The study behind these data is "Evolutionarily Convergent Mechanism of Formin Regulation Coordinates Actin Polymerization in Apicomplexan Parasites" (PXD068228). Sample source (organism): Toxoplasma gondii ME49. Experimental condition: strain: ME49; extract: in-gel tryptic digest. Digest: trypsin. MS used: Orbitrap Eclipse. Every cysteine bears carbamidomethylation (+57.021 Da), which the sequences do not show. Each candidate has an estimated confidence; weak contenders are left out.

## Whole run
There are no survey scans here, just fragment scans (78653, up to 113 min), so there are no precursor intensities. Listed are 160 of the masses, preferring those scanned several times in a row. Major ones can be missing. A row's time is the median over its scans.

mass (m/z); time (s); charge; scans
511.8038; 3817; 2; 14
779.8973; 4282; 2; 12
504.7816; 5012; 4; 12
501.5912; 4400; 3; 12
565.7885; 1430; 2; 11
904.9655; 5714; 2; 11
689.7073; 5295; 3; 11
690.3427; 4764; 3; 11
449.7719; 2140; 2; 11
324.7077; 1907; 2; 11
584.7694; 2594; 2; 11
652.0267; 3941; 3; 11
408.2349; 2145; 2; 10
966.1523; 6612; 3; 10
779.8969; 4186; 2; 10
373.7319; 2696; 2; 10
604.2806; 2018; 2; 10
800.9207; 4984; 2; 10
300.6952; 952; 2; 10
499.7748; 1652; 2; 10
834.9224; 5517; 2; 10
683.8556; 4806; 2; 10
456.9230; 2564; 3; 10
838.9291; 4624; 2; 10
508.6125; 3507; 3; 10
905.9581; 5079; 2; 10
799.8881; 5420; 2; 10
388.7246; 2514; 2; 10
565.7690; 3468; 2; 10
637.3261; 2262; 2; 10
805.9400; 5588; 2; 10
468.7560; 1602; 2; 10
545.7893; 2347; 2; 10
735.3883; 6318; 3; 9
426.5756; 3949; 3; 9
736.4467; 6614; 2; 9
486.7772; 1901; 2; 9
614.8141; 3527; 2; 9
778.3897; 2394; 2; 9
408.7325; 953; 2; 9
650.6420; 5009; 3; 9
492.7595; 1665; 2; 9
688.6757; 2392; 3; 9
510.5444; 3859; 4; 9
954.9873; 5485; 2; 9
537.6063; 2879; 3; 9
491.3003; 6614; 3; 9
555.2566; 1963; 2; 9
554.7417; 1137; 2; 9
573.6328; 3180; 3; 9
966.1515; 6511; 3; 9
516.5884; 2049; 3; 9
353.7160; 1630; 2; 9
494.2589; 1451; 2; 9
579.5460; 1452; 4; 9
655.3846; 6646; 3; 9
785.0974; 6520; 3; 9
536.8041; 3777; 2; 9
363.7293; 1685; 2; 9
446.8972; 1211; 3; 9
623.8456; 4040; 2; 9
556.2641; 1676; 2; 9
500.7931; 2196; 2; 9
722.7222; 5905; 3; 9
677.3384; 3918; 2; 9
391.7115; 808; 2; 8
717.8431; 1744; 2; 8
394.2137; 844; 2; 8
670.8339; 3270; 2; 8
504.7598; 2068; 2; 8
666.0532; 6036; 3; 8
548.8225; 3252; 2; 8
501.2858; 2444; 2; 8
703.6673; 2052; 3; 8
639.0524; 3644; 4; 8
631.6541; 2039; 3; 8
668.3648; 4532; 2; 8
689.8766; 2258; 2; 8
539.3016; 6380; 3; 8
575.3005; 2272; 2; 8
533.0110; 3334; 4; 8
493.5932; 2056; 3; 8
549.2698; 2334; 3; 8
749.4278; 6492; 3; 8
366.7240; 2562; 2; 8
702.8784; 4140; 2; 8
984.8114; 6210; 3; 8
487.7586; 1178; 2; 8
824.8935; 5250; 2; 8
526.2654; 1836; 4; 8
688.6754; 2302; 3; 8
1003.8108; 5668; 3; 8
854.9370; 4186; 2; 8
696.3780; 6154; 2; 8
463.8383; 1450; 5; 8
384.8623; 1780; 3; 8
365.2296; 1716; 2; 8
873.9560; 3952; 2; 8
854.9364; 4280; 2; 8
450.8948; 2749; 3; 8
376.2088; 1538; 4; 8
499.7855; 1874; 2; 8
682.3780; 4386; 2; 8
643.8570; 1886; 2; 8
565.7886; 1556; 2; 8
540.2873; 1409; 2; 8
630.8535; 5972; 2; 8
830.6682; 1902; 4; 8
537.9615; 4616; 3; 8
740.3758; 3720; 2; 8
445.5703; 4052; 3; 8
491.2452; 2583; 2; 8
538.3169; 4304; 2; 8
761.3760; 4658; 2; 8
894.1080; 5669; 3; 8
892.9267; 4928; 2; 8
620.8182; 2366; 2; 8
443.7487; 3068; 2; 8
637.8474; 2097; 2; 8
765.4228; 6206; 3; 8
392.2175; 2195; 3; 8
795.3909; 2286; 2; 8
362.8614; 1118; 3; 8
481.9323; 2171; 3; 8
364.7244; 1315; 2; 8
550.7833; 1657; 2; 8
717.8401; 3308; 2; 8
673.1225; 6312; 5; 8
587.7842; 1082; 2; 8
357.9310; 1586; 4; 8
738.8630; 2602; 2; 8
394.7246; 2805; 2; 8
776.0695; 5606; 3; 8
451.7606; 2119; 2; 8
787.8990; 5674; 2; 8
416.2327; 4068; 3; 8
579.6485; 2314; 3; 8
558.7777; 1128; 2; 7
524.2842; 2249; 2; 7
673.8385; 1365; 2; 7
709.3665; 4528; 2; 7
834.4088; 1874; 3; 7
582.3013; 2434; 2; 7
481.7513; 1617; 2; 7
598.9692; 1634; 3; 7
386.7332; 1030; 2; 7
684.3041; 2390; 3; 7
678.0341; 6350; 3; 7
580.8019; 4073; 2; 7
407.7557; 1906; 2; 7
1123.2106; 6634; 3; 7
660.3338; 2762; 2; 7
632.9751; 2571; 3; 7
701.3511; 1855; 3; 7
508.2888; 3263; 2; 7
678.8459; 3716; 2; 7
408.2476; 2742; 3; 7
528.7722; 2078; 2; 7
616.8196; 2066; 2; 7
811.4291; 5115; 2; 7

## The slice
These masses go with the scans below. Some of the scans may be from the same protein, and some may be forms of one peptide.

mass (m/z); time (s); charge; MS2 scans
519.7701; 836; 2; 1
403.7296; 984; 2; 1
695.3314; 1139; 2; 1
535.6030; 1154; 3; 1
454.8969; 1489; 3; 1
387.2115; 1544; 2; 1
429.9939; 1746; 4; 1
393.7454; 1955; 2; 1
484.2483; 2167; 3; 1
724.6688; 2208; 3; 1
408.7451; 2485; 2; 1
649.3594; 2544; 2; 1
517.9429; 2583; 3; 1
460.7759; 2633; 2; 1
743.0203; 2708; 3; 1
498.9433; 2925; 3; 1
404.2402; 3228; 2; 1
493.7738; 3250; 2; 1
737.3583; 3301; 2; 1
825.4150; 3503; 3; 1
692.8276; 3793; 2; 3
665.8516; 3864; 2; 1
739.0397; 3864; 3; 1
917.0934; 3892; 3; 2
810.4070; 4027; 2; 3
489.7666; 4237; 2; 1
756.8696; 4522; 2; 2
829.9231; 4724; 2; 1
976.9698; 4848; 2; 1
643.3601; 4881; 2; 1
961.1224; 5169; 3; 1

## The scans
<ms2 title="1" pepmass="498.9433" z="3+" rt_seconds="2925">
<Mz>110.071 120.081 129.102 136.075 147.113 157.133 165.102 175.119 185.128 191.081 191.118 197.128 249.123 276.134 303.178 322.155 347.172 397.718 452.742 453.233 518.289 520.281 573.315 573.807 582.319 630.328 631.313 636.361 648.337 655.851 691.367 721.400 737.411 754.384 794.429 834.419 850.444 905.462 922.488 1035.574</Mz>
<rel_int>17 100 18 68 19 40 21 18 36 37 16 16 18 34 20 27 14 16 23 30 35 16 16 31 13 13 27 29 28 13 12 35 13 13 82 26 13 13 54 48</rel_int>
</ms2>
Fragment ions:
175.119  y1 +R
303.178  y3 +AG
636.361  y6 +HPV
737.411  y7 +T
794.429  y8 +G
397.718  y8^2
922.488  y9 +Q
1035.574  y10 +L
518.289  y10^2
582.319  y11^2 +Q
655.851  y12^2 +F
691.367  y13^2 +A
185.128  b2 +IA
905.462  y9-NH3
452.742  y9-H2O^2
453.233  y9-NH3^2
573.315  y11-H2O^2
573.807  y11-NH3^2
157.133  a2
197.128  int PV
276.134  int FQ
347.172  int AFQ
110.071  immonium H
120.081  immonium F
Sequence: IAFQLQGTHPVAGR
Probability: 0.99

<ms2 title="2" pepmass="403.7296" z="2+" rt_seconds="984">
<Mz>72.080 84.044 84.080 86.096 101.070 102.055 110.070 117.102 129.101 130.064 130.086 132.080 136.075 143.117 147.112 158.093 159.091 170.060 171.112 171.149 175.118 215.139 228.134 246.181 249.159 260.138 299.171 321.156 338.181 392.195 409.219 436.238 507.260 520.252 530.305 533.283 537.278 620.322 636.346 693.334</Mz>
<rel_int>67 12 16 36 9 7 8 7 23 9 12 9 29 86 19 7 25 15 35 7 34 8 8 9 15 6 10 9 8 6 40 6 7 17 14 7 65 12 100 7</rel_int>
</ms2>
Fragment ions:
175.118  y1 +R
338.181  y2 +Y
409.219  y3 +A
537.278  y4 +Q
636.346  y5 +V
171.112  b2 +AV
158.093  y1-NH3
321.156  y2-NH3
392.195  y3-NH3
520.252  y4-NH3
143.117  a2
228.134  int VQ
299.171  int VQA
72.080  immonium V
84.044  immonium Q-NH3
101.070  immonium Q
136.075  immonium Y
Sequence: AVVQAYR
Probability: 0.99

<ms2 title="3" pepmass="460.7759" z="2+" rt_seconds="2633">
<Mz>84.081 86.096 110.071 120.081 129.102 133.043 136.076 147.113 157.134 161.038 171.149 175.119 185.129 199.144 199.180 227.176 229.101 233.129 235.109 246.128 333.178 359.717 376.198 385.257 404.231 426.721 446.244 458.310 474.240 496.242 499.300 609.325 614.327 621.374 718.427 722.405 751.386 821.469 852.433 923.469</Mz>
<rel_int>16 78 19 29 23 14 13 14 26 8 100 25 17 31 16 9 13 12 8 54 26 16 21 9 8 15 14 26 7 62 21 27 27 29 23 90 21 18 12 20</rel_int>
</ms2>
Fragment ions:
147.113  y1 +K
333.178  y3 +GE
496.242  y4 +Y
609.325  y5 +I
722.405  y6 +L
821.469  y7 +V
199.144  b2 +VV
129.102  y1-H2O
171.149  a2
199.180  int LI-CO
227.176  int LI
84.081  immonium K-NH3
86.096  immonium L/I
136.076  immonium Y
Sequence: VVLIYGEK
Probability: 0.99

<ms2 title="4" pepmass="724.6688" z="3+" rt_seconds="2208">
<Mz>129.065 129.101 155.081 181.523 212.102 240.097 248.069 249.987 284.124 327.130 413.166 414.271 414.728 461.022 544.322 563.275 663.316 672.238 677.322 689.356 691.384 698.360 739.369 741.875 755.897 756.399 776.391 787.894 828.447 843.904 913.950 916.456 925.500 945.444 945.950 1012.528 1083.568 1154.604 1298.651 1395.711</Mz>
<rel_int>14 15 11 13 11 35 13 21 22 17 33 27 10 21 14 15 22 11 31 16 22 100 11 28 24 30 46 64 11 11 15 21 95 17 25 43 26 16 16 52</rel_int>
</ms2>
Fragment ions:
544.322  y4
691.384  y5 +F
828.447  y6 +H
414.728  y6^2
925.500  y7 +P
1012.528  y8 +S
1083.568  y9 +A
1154.604  y10 +A
1298.651  y12 +GS
1395.711  y13 +P
698.360  y13^2
741.875  y14^2 +S
689.356  y13-H2O^2
240.097  b2-H2O
327.130  b3-H2O
672.238  b6-H2O
155.081  int PG
248.069  int SC
Sequence: EQSCNASPGSAASPHFQQLR
Probability: 0.99

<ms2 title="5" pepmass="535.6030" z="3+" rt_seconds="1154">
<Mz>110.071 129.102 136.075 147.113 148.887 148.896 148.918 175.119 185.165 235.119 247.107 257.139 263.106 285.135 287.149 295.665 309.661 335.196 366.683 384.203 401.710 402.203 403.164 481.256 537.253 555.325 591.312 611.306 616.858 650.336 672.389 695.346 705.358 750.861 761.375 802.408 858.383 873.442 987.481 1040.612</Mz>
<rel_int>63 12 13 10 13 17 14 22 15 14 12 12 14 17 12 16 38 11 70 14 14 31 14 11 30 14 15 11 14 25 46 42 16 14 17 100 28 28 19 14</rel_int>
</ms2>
Fragment ions:
175.119  y1 +R
591.312  y5
705.358  y6 +N
802.408  y7 +P
401.710  y7^2
873.442  y8 +A
987.481  y9 +N
611.306  y11^2 +PH
285.135  b2 +HF
384.203  b3 +V
481.256  b4 +P
309.661  b5^2 +H
366.683  b6^2 +N
402.203  b7^2 +A
287.149  y5-H2O^2
257.139  a2
235.119  int PH
110.071  immonium H
Sequence: HFVPHNAPNSELSR
Probability: 0.99

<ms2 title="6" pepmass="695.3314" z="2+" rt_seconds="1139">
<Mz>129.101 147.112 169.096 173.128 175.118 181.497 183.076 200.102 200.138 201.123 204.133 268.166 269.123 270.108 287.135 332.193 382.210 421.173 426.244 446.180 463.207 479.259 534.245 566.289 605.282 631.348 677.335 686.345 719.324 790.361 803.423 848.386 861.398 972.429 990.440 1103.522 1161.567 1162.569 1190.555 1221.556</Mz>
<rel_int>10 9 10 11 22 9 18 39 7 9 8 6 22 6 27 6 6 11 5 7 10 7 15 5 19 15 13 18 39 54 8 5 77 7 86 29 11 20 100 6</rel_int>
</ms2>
Fragment ions:
175.118  y1 +R
463.207  y3 +CQ
534.245  y4 +A
605.282  y5 +A
719.324  y6 +N
790.361  y7 +A
861.398  y8 +A
990.440  y9 +E
1103.522  y10 +L
1190.555  y11 +S
200.102  b2 +AQ
287.135  b3 +S
446.180  y3-NH3
972.429  y9-H2O
183.076  b2-NH3
269.123  b3-H2O
270.108  b3-NH3
382.210  b4-H2O
173.128  int SL-CO
201.123  int SL
Sequence: AQSLEAANAACQR
Probability: 0.99

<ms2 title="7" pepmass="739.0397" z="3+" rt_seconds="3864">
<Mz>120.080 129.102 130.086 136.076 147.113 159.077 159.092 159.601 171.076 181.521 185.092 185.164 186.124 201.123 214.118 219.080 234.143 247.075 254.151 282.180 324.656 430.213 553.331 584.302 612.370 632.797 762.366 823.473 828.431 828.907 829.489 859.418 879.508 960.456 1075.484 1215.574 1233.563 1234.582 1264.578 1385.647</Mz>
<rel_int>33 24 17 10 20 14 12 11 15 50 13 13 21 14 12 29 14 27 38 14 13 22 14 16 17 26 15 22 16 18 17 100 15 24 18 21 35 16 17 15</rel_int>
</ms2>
Fragment ions:
147.113  y1 +K
762.366  y7
859.418  y8 +P
430.213  y8^2
1075.484  y10 +DT
1233.563  y12 +SA
159.077  b2 +AS
129.102  y1-H2O
130.086  y1-NH3
1385.647  y14-H2O
254.151  b3-H2O
584.302  b7-H2O
282.180  int APL
Sequence: ASLASTAPLAVSADTPGTQEAEK
Probability: 0.90

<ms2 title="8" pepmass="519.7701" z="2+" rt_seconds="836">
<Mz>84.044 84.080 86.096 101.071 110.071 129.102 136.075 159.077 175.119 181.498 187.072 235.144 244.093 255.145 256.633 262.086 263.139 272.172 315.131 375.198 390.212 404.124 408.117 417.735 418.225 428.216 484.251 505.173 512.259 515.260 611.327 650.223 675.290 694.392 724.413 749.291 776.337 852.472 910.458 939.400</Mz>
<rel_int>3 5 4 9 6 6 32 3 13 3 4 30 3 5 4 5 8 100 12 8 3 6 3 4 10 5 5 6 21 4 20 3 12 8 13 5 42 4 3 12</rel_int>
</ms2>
Fragment ions:
175.119  y1 +R
375.198  y3 +AE
512.259  y4 +H
256.633  y4^2
611.327  y5 +V
724.413  y6 +L
852.472  y7 +Q
484.251  y8^2 +D
187.072  b2 +AD
315.131  b3 +Q
428.216  b4 +L
417.735  y7-H2O^2
418.225  y7-NH3^2
159.077  a2
84.044  immonium E-H2O
86.096  immonium L/I
101.071  immonium Q
110.071  immonium H
Sequence: ADQLVHAER
Probability: 0.99
Further peaks fit a co-eluting peptide: VYTCQDPR (2+, m/z 519.74): b2 263.139, y2 272.172, y4 515.260, y5 675.290, y6 776.337, y7 939.400

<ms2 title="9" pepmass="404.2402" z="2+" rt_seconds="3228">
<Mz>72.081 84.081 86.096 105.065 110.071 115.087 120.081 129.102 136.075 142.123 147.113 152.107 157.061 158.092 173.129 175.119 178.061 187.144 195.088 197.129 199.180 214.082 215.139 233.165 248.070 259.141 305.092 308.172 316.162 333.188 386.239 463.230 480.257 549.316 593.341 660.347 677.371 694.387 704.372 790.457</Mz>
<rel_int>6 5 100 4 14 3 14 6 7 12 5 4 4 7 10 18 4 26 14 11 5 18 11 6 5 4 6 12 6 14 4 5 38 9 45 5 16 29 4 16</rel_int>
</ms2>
Fragment ions:
175.119  y1 +R
333.188  y3 +GT
480.257  y4 +F
593.341  y5 +L
694.387  y6 +T
215.139  b2 +LT
158.092  y1-NH3
259.141  y2-NH3
316.162  y3-NH3
463.230  y4-NH3
197.129  b2-H2O
187.144  a2
86.096  immonium L/I
120.081  immonium F
Sequence: LTLFGTR
Probability: 0.99

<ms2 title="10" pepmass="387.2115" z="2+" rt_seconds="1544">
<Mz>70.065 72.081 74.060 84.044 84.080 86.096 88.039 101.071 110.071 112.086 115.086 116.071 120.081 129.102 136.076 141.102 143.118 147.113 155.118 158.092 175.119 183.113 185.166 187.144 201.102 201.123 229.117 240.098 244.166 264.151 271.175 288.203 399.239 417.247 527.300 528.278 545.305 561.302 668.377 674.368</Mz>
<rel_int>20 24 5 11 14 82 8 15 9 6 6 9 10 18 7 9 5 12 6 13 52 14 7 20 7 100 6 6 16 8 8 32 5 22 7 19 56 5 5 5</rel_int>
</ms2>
Fragment ions: none made
Sequence: unknown

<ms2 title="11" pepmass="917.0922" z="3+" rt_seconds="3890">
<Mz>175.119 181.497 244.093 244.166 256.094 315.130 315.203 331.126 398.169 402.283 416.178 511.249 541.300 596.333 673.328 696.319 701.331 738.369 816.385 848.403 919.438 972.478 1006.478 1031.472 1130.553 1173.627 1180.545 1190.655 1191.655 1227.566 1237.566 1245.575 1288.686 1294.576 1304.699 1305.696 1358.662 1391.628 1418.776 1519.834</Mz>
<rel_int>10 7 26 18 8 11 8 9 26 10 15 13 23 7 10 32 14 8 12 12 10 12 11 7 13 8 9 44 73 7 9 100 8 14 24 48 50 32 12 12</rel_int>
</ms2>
Fragment ions:
244.166  y2 +PK
315.203  y3 +A
541.300  y5 +PE
701.331  y6 +C
848.403  y7 +F
919.438  y8 +A
1006.478  y9 +S
1180.545  y11 +SS
1237.566  y12 +G
1294.576  y13 +G
1391.628  y14 +P
696.319  y14^2
331.126  b4
673.328  b7 +VSR
1031.472  b11
1130.553  b12 +V
1245.575  b13 +D
1358.662  b14 +L
256.094  b3-H2O
1227.566  b13-H2O
Sequence: DSAGVSRPSSSVDLPGGSSSAFCPEAPK
Probability: 0.90
Further peaks fit a co-eluting peptide: NEATINPTNTLFDVKR (2+, m/z 916.98): y1 175.119, b2 244.093, b3 315.130, y3 402.283, b4 416.178, y10 1190.655, y11 1304.699

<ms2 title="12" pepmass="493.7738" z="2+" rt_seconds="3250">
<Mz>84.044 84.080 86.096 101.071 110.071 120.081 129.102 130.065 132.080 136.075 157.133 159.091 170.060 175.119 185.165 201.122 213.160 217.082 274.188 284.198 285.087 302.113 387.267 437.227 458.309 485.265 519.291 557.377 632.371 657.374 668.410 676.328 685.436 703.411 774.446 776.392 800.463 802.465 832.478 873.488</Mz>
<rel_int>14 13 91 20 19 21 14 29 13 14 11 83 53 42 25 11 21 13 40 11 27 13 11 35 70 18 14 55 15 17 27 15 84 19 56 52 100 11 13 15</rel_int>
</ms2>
Fragment ions:
175.119  y1 +R
274.188  y2 +V
387.267  y3 +L
458.309  y4 +A
557.377  y5 +V
685.436  y6 +Q
800.463  y7 +D
302.113  b2 +WD
668.410  y6-NH3
485.265  p-NH3^2
84.044  immonium Q-NH3
86.096  immonium L/I
101.071  immonium Q
159.091  immonium W
Sequence: WDQVALVR
Probability: 0.99
Further peaks fit a co-eluting peptide: VLAAISGLSR (2+, m/z 493.80): b2 213.160, b3 284.198, y5 519.291, y6 632.371, y7 703.411, y8 774.446

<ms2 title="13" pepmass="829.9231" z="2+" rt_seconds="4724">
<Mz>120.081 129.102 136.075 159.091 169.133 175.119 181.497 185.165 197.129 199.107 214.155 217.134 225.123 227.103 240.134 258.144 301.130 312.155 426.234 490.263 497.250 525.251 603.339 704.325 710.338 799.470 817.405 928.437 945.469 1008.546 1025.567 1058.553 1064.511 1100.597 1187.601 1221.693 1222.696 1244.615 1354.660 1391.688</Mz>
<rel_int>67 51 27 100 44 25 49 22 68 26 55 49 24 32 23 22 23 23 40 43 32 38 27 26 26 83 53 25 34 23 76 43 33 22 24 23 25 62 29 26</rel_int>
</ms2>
Fragment ions:
704.325  y6
817.405  y7 +L
945.469  y8 +Q
1058.553  y9 +L
1187.601  y10 +E
1244.615  y11 +G
1391.688  y12 +F
129.102  y1-H2O
928.437  y8-NH3
120.081  immonium F
Sequence: LGPFGELQLQQDDAK
Probability: 0.99
Further peaks fit a co-eluting peptide: QLGGWFFNCTAEEKPAEKPVPEPVISQQK (4+, m/z 829.42): y4 490.263, y7 799.470, y9 1025.567, y11 1221.693

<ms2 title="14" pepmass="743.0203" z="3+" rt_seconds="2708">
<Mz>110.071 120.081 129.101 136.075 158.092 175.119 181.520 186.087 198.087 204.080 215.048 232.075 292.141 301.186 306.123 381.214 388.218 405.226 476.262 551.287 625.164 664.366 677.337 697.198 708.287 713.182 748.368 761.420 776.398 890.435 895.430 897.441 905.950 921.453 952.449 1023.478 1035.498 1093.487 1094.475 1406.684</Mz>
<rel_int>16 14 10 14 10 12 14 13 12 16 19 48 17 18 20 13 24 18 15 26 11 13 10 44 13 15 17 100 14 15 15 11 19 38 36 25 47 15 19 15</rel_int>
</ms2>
Fragment ions:
301.186  y3 +GPK
388.218  y4 +S
551.287  y5 +Y
664.366  y6 +L
761.420  y7 +P
381.214  y7^2
921.453  y8 +C
1035.498  y9 +N
1406.684  y13
905.950  y17^2
232.075  b2 +AC
708.287  b7
1093.487  b11
129.101  y1-H2O
897.441  y17-NH3^2
204.080  a2
158.092  int GQ-CO
186.087  int GQ
292.141  int PGH
405.226  int PGHI
476.262  int PGHIA
110.071  immonium H
136.075  immonium Y
Sequence: ACGQPGHIASNVNCPLYSGPK
Probability: 0.99

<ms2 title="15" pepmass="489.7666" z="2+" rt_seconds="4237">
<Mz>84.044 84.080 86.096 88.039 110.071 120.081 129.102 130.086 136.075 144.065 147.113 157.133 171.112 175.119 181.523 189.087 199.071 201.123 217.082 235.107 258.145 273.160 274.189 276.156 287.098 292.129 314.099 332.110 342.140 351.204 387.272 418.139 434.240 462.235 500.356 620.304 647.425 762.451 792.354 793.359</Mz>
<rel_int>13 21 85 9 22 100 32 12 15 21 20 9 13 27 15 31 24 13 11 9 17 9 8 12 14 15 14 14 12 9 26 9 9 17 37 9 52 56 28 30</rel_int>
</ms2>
Fragment ions:
175.119  y1 +R
274.189  y2 +V
387.272  y3 +L
500.356  y4 +I
647.425  y5 +F
762.451  y6 +D
217.082  b2 +DT
332.110  b3 +D
199.071  b2-H2O
314.099  b3-H2O
88.039  a1
189.087  a2
86.096  immonium L/I
120.081  immonium F
Sequence: DTDFILVR
Probability: 0.99

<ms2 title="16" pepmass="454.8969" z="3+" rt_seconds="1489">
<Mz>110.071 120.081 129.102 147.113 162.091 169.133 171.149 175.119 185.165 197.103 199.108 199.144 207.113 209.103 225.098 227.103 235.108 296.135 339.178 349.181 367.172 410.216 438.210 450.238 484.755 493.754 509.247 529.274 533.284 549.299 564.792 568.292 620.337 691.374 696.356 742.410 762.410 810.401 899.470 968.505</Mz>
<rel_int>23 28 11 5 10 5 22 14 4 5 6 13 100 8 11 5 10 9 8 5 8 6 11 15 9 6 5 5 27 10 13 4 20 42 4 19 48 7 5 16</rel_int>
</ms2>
Fragment ions:
175.119  y1 +R
349.181  y3 +SS
549.299  y5 +SL
620.337  y6 +A
691.374  y7 +A
762.410  y8 +A
899.470  y9 +H
450.238  y9^2
493.754  y10^2 +S
529.274  y11^2 +A
564.792  y12^2 +A
235.108  b2 +SF
207.113  a2
197.103  int SH-CO
209.103  int HA
225.098  int SH
296.135  int ASH
367.172  int AASH
110.071  immonium H
120.081  immonium F
Sequence: SFAASHAAASLSSR
Probability: 0.99

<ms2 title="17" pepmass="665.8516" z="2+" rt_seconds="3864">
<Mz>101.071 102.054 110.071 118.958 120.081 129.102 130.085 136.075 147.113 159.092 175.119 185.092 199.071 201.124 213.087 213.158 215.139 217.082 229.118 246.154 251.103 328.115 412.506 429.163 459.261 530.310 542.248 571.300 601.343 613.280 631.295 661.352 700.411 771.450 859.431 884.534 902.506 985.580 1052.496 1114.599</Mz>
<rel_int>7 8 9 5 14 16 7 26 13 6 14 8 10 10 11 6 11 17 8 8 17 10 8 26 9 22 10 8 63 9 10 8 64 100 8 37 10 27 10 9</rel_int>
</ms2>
Fragment ions:
175.119  y1 +R
246.154  y2 +A
459.261  y5 +AAA
530.310  y6 +A
601.343  y7 +A
700.411  y8 +V
771.450  y9 +A
884.534  y10 +L
985.580  y11 +T
217.082  b2 +DT
631.295  b6
199.071  b2-H2O
328.115  b3-H2O
429.163  b4-H2O
542.248  b5-H2O
613.280  b6-H2O
215.139  int TL
102.054  immonium E
Sequence: DTETLAVAAAAAAR
Probability: 0.99

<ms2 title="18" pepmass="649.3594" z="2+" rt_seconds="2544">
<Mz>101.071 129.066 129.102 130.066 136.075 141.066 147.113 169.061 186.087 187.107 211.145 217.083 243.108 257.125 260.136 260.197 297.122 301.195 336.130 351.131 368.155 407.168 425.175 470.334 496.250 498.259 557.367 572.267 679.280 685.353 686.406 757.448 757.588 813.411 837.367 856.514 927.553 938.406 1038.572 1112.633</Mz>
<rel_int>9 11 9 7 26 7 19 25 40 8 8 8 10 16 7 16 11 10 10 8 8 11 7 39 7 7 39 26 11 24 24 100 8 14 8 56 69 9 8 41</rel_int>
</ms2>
Fragment ions:
147.113  y1 +K
260.197  y2 +L
470.334  y4 +PL
557.367  y5 +S
686.406  y6 +E
757.448  y7 +A
856.514  y8 +V
927.553  y9 +A
1112.633  y11 +GQ
186.087  b2 +GQ
243.108  b3 +G
129.102  y1-H2O
169.061  b2-NH3
425.175  b5-NH3
211.145  int PL
217.083  int ES
257.125  int GQA
101.071  immonium Q
Sequence: GQGQAVAESPLLK
Probability: 0.99

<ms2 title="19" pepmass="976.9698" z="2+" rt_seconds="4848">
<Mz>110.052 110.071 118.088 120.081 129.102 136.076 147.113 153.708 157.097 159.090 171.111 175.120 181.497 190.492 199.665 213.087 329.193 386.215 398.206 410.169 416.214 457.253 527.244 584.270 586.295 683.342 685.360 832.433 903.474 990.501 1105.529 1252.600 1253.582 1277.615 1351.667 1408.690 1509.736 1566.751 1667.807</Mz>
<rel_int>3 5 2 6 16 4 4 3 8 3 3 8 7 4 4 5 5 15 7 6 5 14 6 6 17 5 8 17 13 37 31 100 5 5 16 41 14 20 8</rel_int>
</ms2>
Fragment ions:
175.120  y1 +R
329.193  y3 +PG
386.215  y4 +G
457.253  y5 +A
586.295  y6 +E
685.360  y7 +V
832.433  y8 +F
903.474  y9 +A
990.501  y10 +S
1105.529  y11 +D
1252.600  y12 +F
1351.667  y13 +V
1408.690  y14 +G
1509.736  y15 +T
1566.751  y16 +G
1667.807  y17 +T
157.097  b2 +GV
527.244  b6-H2O
584.270  b7-H2O
683.342  b8-H2O
129.102  a2
120.081  immonium F
Sequence: GVETGTGVFDSAFVEAGPGR
Probability: 0.99

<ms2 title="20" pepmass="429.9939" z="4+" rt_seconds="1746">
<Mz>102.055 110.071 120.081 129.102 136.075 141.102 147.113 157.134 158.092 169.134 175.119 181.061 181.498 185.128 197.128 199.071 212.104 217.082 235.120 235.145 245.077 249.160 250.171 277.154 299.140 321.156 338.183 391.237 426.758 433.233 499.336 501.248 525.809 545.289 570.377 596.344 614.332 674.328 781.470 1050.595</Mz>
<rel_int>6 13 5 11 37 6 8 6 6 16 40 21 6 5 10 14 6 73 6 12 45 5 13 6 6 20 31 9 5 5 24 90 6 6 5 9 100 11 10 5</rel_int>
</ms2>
Fragment ions:
175.119  y1 +R
499.336  y4 +PVK
250.171  y4^2
570.377  y5 +A
781.470  y7 +PN
391.237  y7^2
426.758  y8^2 +A
1050.595  y10 +PT
525.809  y10^2
433.233  b8^2
158.092  y1-NH3
141.102  a2
110.071  immonium H
136.075  immonium Y
Sequence: APVYVHPTAPNAPVKR
Probability: 0.90

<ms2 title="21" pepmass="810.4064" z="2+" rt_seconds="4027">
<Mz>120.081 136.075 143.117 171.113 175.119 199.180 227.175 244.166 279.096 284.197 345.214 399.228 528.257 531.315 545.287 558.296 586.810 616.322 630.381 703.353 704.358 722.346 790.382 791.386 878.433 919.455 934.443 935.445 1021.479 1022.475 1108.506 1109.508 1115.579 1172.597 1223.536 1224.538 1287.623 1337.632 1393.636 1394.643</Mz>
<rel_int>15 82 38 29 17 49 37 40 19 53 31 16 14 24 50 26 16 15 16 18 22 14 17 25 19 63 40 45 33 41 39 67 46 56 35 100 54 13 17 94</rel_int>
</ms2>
Fragment ions:
175.119  y1 +R
545.287  y4 +PLC
616.322  y5 +A
703.353  y6 +S
790.382  y7 +S
934.443  y9 +GS
1021.479  y10 +S
1108.506  y11 +S
1223.536  y12 +D
1393.636  y14 +GL
227.175  b2 +IL
284.197  b3 +G
528.257  y4-NH3
199.180  a2
935.445  y9+i
1022.475  y10+i
Sequence: ILGLDSSGSSSAPLCR
Probability: 0.99

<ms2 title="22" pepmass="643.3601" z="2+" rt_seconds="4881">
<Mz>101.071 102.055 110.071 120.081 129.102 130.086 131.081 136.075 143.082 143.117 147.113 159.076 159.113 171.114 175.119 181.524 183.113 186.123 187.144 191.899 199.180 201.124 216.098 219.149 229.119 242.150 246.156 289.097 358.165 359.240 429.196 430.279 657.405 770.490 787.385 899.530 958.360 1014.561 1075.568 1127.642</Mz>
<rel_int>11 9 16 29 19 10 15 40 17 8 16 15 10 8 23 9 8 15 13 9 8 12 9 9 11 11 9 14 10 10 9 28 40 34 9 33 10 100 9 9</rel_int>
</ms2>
Fragment ions:
175.119  y1 +R
246.156  y2 +A
359.240  y3 +L
430.279  y4 +A
657.405  y6 +NI
770.490  y7 +L
899.530  y8 +E
1014.561  y9 +D
1127.642  y10 +I
159.076  b2 +SA
131.081  a2
201.124  int ID-CO
229.119  int ID
429.196  int AIDE
102.055  immonium E
Sequence: SAIDELNIALAR
Probability: 0.99

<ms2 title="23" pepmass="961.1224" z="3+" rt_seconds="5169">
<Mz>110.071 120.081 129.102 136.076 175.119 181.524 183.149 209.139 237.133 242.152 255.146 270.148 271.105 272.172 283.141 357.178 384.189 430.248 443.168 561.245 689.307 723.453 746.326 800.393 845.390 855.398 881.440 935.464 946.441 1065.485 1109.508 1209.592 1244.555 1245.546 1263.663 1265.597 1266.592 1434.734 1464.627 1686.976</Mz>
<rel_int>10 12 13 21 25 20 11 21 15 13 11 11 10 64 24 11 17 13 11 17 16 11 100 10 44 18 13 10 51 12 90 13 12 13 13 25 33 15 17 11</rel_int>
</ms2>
Fragment ions:
175.119  y1 +R
272.172  y2 +P
561.245  y4 +CE
689.307  y5 +Q
746.326  y6 +G
845.390  y7 +V
946.441  y8 +T
1109.508  y9 +Y
1265.597  y11 +GV
255.146  y2-NH3
271.105  b4-H2O
384.189  b5-H2O
283.141  int PAN
443.168  int PANC
136.076  immonium Y
1266.592  y11+i
Sequence: SGGSLESLSVLGSPANCGVYTVGQCEPR
Probability: 0.90

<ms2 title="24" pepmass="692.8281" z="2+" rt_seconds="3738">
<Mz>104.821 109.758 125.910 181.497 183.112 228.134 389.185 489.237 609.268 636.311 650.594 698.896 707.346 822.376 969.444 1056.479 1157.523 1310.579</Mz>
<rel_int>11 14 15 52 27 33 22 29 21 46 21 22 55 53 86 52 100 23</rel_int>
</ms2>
Fragment ions:
489.237  y4
636.311  y5 +F
707.346  y6 +A
822.376  y7 +D
969.444  y8 +F
1056.479  y9 +S
1157.523  y10 +T
228.134  b2 +LN
Sequence: LNTSFDAFQADR
Probability: 0.99

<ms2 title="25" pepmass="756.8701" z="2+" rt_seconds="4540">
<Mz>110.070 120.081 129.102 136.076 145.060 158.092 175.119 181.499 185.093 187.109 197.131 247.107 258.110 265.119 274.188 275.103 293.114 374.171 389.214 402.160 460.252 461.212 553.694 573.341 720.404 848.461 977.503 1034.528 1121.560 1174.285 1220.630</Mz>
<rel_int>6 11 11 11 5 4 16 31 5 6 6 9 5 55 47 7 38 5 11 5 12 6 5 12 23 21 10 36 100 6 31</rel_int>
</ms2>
Fragment ions:
175.119  y1 +R
274.188  y2 +V
389.214  y3 +D
460.252  y4 +A
573.341  y5 +L
720.404  y6 +F
848.461  y7 +Q
977.503  y8 +E
1034.528  y9 +G
1121.560  y10 +S
1220.630  y11 +V
293.114  b2 +EY
158.092  y1-NH3
275.103  b2-H2O
374.171  b3-H2O
265.119  a2
145.060  int SG
187.109  int VS
258.110  int EQ
402.160  int SGEQ
120.081  immonium F
136.076  immonium Y
Sequence: EYVSGEQFLADVR
Probability: 0.99

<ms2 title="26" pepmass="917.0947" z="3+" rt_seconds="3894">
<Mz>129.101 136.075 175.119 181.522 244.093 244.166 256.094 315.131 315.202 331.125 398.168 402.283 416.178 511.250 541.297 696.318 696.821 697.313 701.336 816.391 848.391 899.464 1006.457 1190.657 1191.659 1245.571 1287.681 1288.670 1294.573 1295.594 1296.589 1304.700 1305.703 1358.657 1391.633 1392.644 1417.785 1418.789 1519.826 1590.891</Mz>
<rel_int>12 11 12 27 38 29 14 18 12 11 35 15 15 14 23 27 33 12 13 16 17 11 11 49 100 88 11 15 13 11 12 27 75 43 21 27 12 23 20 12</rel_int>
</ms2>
Same precursor as scan 11 and at about the same time. The peaks in common include that scan's y3, y5, y6, y7, y9, y13, y14 and y14^2.
Fragment ions:
244.166  y2 +PK
315.202  y3 +A
541.297  y5 +PE
701.336  y6 +C
848.391  y7 +F
1006.457  y9 +SA
1294.573  y13
1391.633  y14 +P
696.318  y14^2
331.125  b4
1245.571  b13
1358.657  b14 +L
129.101  y1-H2O
256.094  b3-H2O
696.821  y14^2+i
1392.644  y14+i
Sequence: DSAGVSRPSSSVDLPGGSSSAFCPEAPK
Probability: 0.90
Further peaks fit a co-eluting peptide: NEATINPTNTLFDVKR (2+, m/z 916.98): y1 175.119, b2 244.093, b3 315.131, y3 402.283, b4 416.178, y10 1190.657, y11 1304.700, y12 1417.785

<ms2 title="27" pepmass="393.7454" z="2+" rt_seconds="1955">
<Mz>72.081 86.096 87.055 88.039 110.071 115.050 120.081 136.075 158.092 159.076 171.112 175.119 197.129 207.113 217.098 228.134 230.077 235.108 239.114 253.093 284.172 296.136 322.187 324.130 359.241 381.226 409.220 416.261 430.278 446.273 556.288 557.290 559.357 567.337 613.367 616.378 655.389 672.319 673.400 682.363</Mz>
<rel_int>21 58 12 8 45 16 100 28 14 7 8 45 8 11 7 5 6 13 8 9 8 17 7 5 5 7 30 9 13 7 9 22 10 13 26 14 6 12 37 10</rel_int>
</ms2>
Fragment ions:
175.119  y1 +R
416.261  y3 +LQ
616.378  y5 +SL
673.400  y6 +G
171.112  b2 +LG
158.092  y1-NH3
655.389  y6-H2O
86.096  immonium L/I
Sequence: LGSLLQR
Probability: 0.65
Competing matches: other - 0.35
Further peaks fit a co-eluting peptide: FDAYDHAALR (3+, m/z 393.52): y3 359.241, y4 430.278, y5 567.337, y6 682.363

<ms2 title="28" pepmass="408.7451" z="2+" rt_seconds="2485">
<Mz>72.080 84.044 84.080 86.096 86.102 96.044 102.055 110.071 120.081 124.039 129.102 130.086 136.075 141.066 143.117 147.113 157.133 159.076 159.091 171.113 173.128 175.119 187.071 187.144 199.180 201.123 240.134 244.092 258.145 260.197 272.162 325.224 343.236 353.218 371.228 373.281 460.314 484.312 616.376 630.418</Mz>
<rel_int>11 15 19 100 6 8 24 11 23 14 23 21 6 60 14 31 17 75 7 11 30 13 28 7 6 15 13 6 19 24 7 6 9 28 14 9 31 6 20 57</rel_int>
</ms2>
Fragment ions:
147.113  y1 +K
260.197  y2 +I
373.281  y3 +L
460.314  y4 +S
630.418  y6 +GI
187.071  b2 +GE
244.092  b3 +G
129.102  y1-H2O
130.086  y1-NH3
371.228  y7-H2O^2
159.076  a2
143.117  int GI-CO
171.113  int GI
173.128  int IS-CO
201.123  int IS
240.134  int GIS-H2O
258.145  int GIS
84.044  immonium E-H2O
84.080  immonium K-NH3
86.096  immonium L/I
102.055  immonium E
Sequence: GEGISLIK
Probability: 0.99

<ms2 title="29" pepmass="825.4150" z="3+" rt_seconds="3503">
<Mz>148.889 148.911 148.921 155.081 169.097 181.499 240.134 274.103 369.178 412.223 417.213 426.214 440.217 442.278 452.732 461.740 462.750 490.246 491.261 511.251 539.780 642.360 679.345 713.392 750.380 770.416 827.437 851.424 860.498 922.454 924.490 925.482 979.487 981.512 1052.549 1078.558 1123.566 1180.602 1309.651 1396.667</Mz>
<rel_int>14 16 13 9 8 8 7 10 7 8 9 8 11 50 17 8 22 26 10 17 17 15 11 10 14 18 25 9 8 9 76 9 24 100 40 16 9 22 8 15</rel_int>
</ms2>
Fragment ions:
442.278  y4
642.360  y6 +AE
713.392  y7 +A
770.416  y8 +G
827.437  y9 +G
924.490  y10 +P
462.750  y10^2
981.512  y11 +G
491.261  y11^2
1052.549  y12 +A
1180.602  y14 +GA
1309.651  y15 +E
1396.667  y16 +S
169.097  b2 +AP
240.134  b3 +A
369.178  b4 +E
440.217  b5 +A
511.251  b6 +A
679.345  b8 +PA
750.380  b9 +A
851.424  b10 +T
922.454  b11 +A
979.487  b12 +G
1078.558  b13 +V
412.223  a5
155.081  int GP
274.103  int SEG
Sequence: APAEAAPAATAGVSEGAAGPGGAAEPLGR
Probability: 0.98

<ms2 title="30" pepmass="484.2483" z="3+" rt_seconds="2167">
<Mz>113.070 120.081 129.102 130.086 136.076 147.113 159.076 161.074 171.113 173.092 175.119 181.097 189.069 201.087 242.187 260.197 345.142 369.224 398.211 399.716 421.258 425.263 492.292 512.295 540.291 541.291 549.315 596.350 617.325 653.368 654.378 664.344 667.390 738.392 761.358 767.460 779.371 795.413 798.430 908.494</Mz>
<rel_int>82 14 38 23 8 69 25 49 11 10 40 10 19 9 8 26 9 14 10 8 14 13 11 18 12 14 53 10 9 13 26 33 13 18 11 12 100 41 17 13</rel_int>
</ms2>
Fragment ions:
175.119  y1 +R
425.263  y3 +LH
512.295  y4 +S
738.392  y6 +PE
795.413  y7 +G
398.211  y7^2
908.494  y8 +L
159.076  b2 +TG
345.142  b4 +AD
Sequence: TGADPTLGPESLHR
Probability: 0.99
Further peaks fit a co-eluting peptide: GMDDGAFVR (2+, m/z 484.22): b2 189.069, y3 421.258, y4 492.292, y5 549.315, y6 664.344, y7 779.371

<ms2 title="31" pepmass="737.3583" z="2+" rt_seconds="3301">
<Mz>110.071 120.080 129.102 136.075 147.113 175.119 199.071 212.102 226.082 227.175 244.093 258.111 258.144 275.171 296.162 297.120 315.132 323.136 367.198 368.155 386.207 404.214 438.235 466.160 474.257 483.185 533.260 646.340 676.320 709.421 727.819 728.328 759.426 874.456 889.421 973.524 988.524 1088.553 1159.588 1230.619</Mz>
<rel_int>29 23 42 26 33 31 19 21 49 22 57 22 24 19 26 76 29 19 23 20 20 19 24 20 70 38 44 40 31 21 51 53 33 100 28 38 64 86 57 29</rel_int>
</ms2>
Fragment ions:
147.113  y1 +K
275.171  y2 +Q
404.214  y3 +E
533.260  y4 +E
646.340  y5 +L
759.426  y6 +L
874.456  y7 +D
973.524  y8 +V
1088.553  y9 +D
1159.588  y10 +A
1230.619  y11 +A
244.093  b2 +EN
315.132  b3 +A
129.102  y1-H2O
258.144  y2-NH3
386.207  y3-H2O
226.082  b2-H2O
297.120  b3-H2O
368.155  b4-H2O
483.185  b5-H2O
227.175  int LL
258.111  int EQ
Sequence: ENAADVDLLEEQK
Probability: 0.99

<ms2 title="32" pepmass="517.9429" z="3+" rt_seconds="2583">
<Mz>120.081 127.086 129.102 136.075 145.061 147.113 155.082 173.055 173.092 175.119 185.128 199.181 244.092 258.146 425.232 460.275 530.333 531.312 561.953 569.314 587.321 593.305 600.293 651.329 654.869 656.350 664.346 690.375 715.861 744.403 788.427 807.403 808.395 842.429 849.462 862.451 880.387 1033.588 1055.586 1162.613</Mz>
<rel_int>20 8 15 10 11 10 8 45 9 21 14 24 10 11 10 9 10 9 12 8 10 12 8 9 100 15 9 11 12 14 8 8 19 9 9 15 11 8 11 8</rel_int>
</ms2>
Fragment ions:
147.113  y1 +K
460.275  y4 +LAE
531.312  y5 +A
788.427  y8 +GAE
1055.586  y11 +PGL
654.869  y13^2 +PR
690.375  y14^2 +A
173.055  b2 +DG
244.092  b3 +A
651.329  b7
129.102  y1-H2O
258.146  y2-H2O
145.061  a2
127.086  int PG-CO
155.082  int PG
185.128  int AL
Sequence: DGAPRPGLGAEALAEK
Probability: 0.99

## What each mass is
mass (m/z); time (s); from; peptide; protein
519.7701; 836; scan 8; ADQLVHAER; Histone acetyltransferase TAF1/250 (S8FAV8)
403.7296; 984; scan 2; AVVQAYR; Mitochondria-associated granulocyte macrophage CSF signaling molecule, putative (A0A125YFU2)
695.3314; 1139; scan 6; AQSLEAANAACQR; Histone acetyltransferase TAF1/250 (S8FAV8)
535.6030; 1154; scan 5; HFVPHNAPNSELSR; Histone acetyltransferase TAF1/250 (S8FAV8)
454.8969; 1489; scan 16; SFAASHAAASLSSR; Histone acetyltransferase TAF1/250 (S8FAV8)
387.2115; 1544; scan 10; unknown; -
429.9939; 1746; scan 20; APVYVHPTAPNAPVKR; Histone acetyltransferase TAF1/250 (S8FAV8)
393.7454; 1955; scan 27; LGSLLQR (uncertain); Histone acetyltransferase TAF1/250 (S8FAV8), if the peptide is right
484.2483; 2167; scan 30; TGADPTLGPESLHR; Histone acetyltransferase TAF1/250 (S8FAV8)
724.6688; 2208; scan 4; EQSCNASPGSAASPHFQQLR; Histone acetyltransferase TAF1/250 (S8FAV8)
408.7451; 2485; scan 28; GEGISLIK; Histone acetyltransferase TAF1/250 (S8FAV8)
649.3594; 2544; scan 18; GQGQAVAESPLLK; Histone acetyltransferase TAF1/250 (S8FAV8)
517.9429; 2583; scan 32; DGAPRPGLGAEALAEK; Histone acetyltransferase TAF1/250 (S8FAV8)
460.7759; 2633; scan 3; VVLIYGEK; Histone acetyltransferase TAF1/250 (S8FAV8)
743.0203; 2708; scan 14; ACGQPGHIASNVNCPLYSGPK; Histone acetyltransferase TAF1/250 (S8FAV8)
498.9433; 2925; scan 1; IAFQLQGTHPVAGR; Histone acetyltransferase TAF1/250 (S8FAV8)
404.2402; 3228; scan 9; LTLFGTR; Histone acetyltransferase TAF1/250 (S8FAV8)
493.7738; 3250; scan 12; WDQVALVR; Histone acetyltransferase TAF1/250 (S8FAV8)
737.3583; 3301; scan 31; ENAADVDLLEEQK; Histone acetyltransferase TAF1/250 (S8FAV8)
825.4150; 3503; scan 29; APAEAAPAATAGVSEGAAGPGGAAEPLGR; Histone acetyltransferase TAF1/250 (S8FAV8)
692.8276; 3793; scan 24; LNTSFDAFQADR; Histone acetyltransferase TAF1/250 (S8FAV8)
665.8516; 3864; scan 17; DTETLAVAAAAAAR; Histone acetyltransferase TAF1/250 (S8FAV8)
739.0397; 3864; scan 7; ASLASTAPLAVSADTPGTQEAEK; Histone acetyltransferase TAF1/250 (S8FAV8)
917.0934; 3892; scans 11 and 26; DSAGVSRPSSSVDLPGGSSSAFCPEAPK; Histone acetyltransferase TAF1/250 (S8FAV8)
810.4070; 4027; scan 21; ILGLDSSGSSSAPLCR; Mitochondria-associated granulocyte macrophage CSF signaling molecule, putative (A0A125YFU2)
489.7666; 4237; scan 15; DTDFILVR; Histone acetyltransferase TAF1/250 (S8FAV8)
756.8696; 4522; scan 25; EYVSGEQFLADVR; Histone acetyltransferase TAF1/250 (S8FAV8)
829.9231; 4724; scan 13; LGPFGELQLQQDDAK; Histone acetyltransferase TAF1/250 (S8FAV8)
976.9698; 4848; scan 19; GVETGTGVFDSAFVEAGPGR; Histone acetyltransferase TAF1/250 (S8FAV8)
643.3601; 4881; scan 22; SAIDELNIALAR; Histone acetyltransferase TAF1/250 (S8FAV8)
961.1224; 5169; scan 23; SGGSLESLSVLGSPANCGVYTVGQCEPR; Histone acetyltransferase TAF1/250 (S8FAV8)

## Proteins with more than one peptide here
- Scans 1, 3, 4, 5, 6, 7, 8, 9, 11, 12, 13, 14, 15, 16, 17, 18, 19, 20, 22, 23, 24, 25, 26, 28, 29, 30, 31 and 32: 27 peptides of Histone acetyltransferase TAF1/250 (TGME49_276180, S8FAV8). These scans cover residues 153-168, 352-365, 378-397, 821-863, 872-885, 892-919, 1029-1057, 1147-1160, 1474-1485, 1507-1520, 1689-1711, 1717-1738, 1744-1772, 1781-1788, 1821-1848, 2014-2026, 2094-2101, 2188-2195, 2266-2278, 2399-2406, 2444-2464, 2633-2644 and 2691-2703 of its 2775 residues. Scan 27 may belong here too.
- Scans 2 and 21: 2 peptides of Mitochondria-associated granulocyte macrophage CSF signaling molecule, putative (TGME49_249910, A0A125YFU2). These scans cover residues 24-30 and 63-78 of its 136 residues.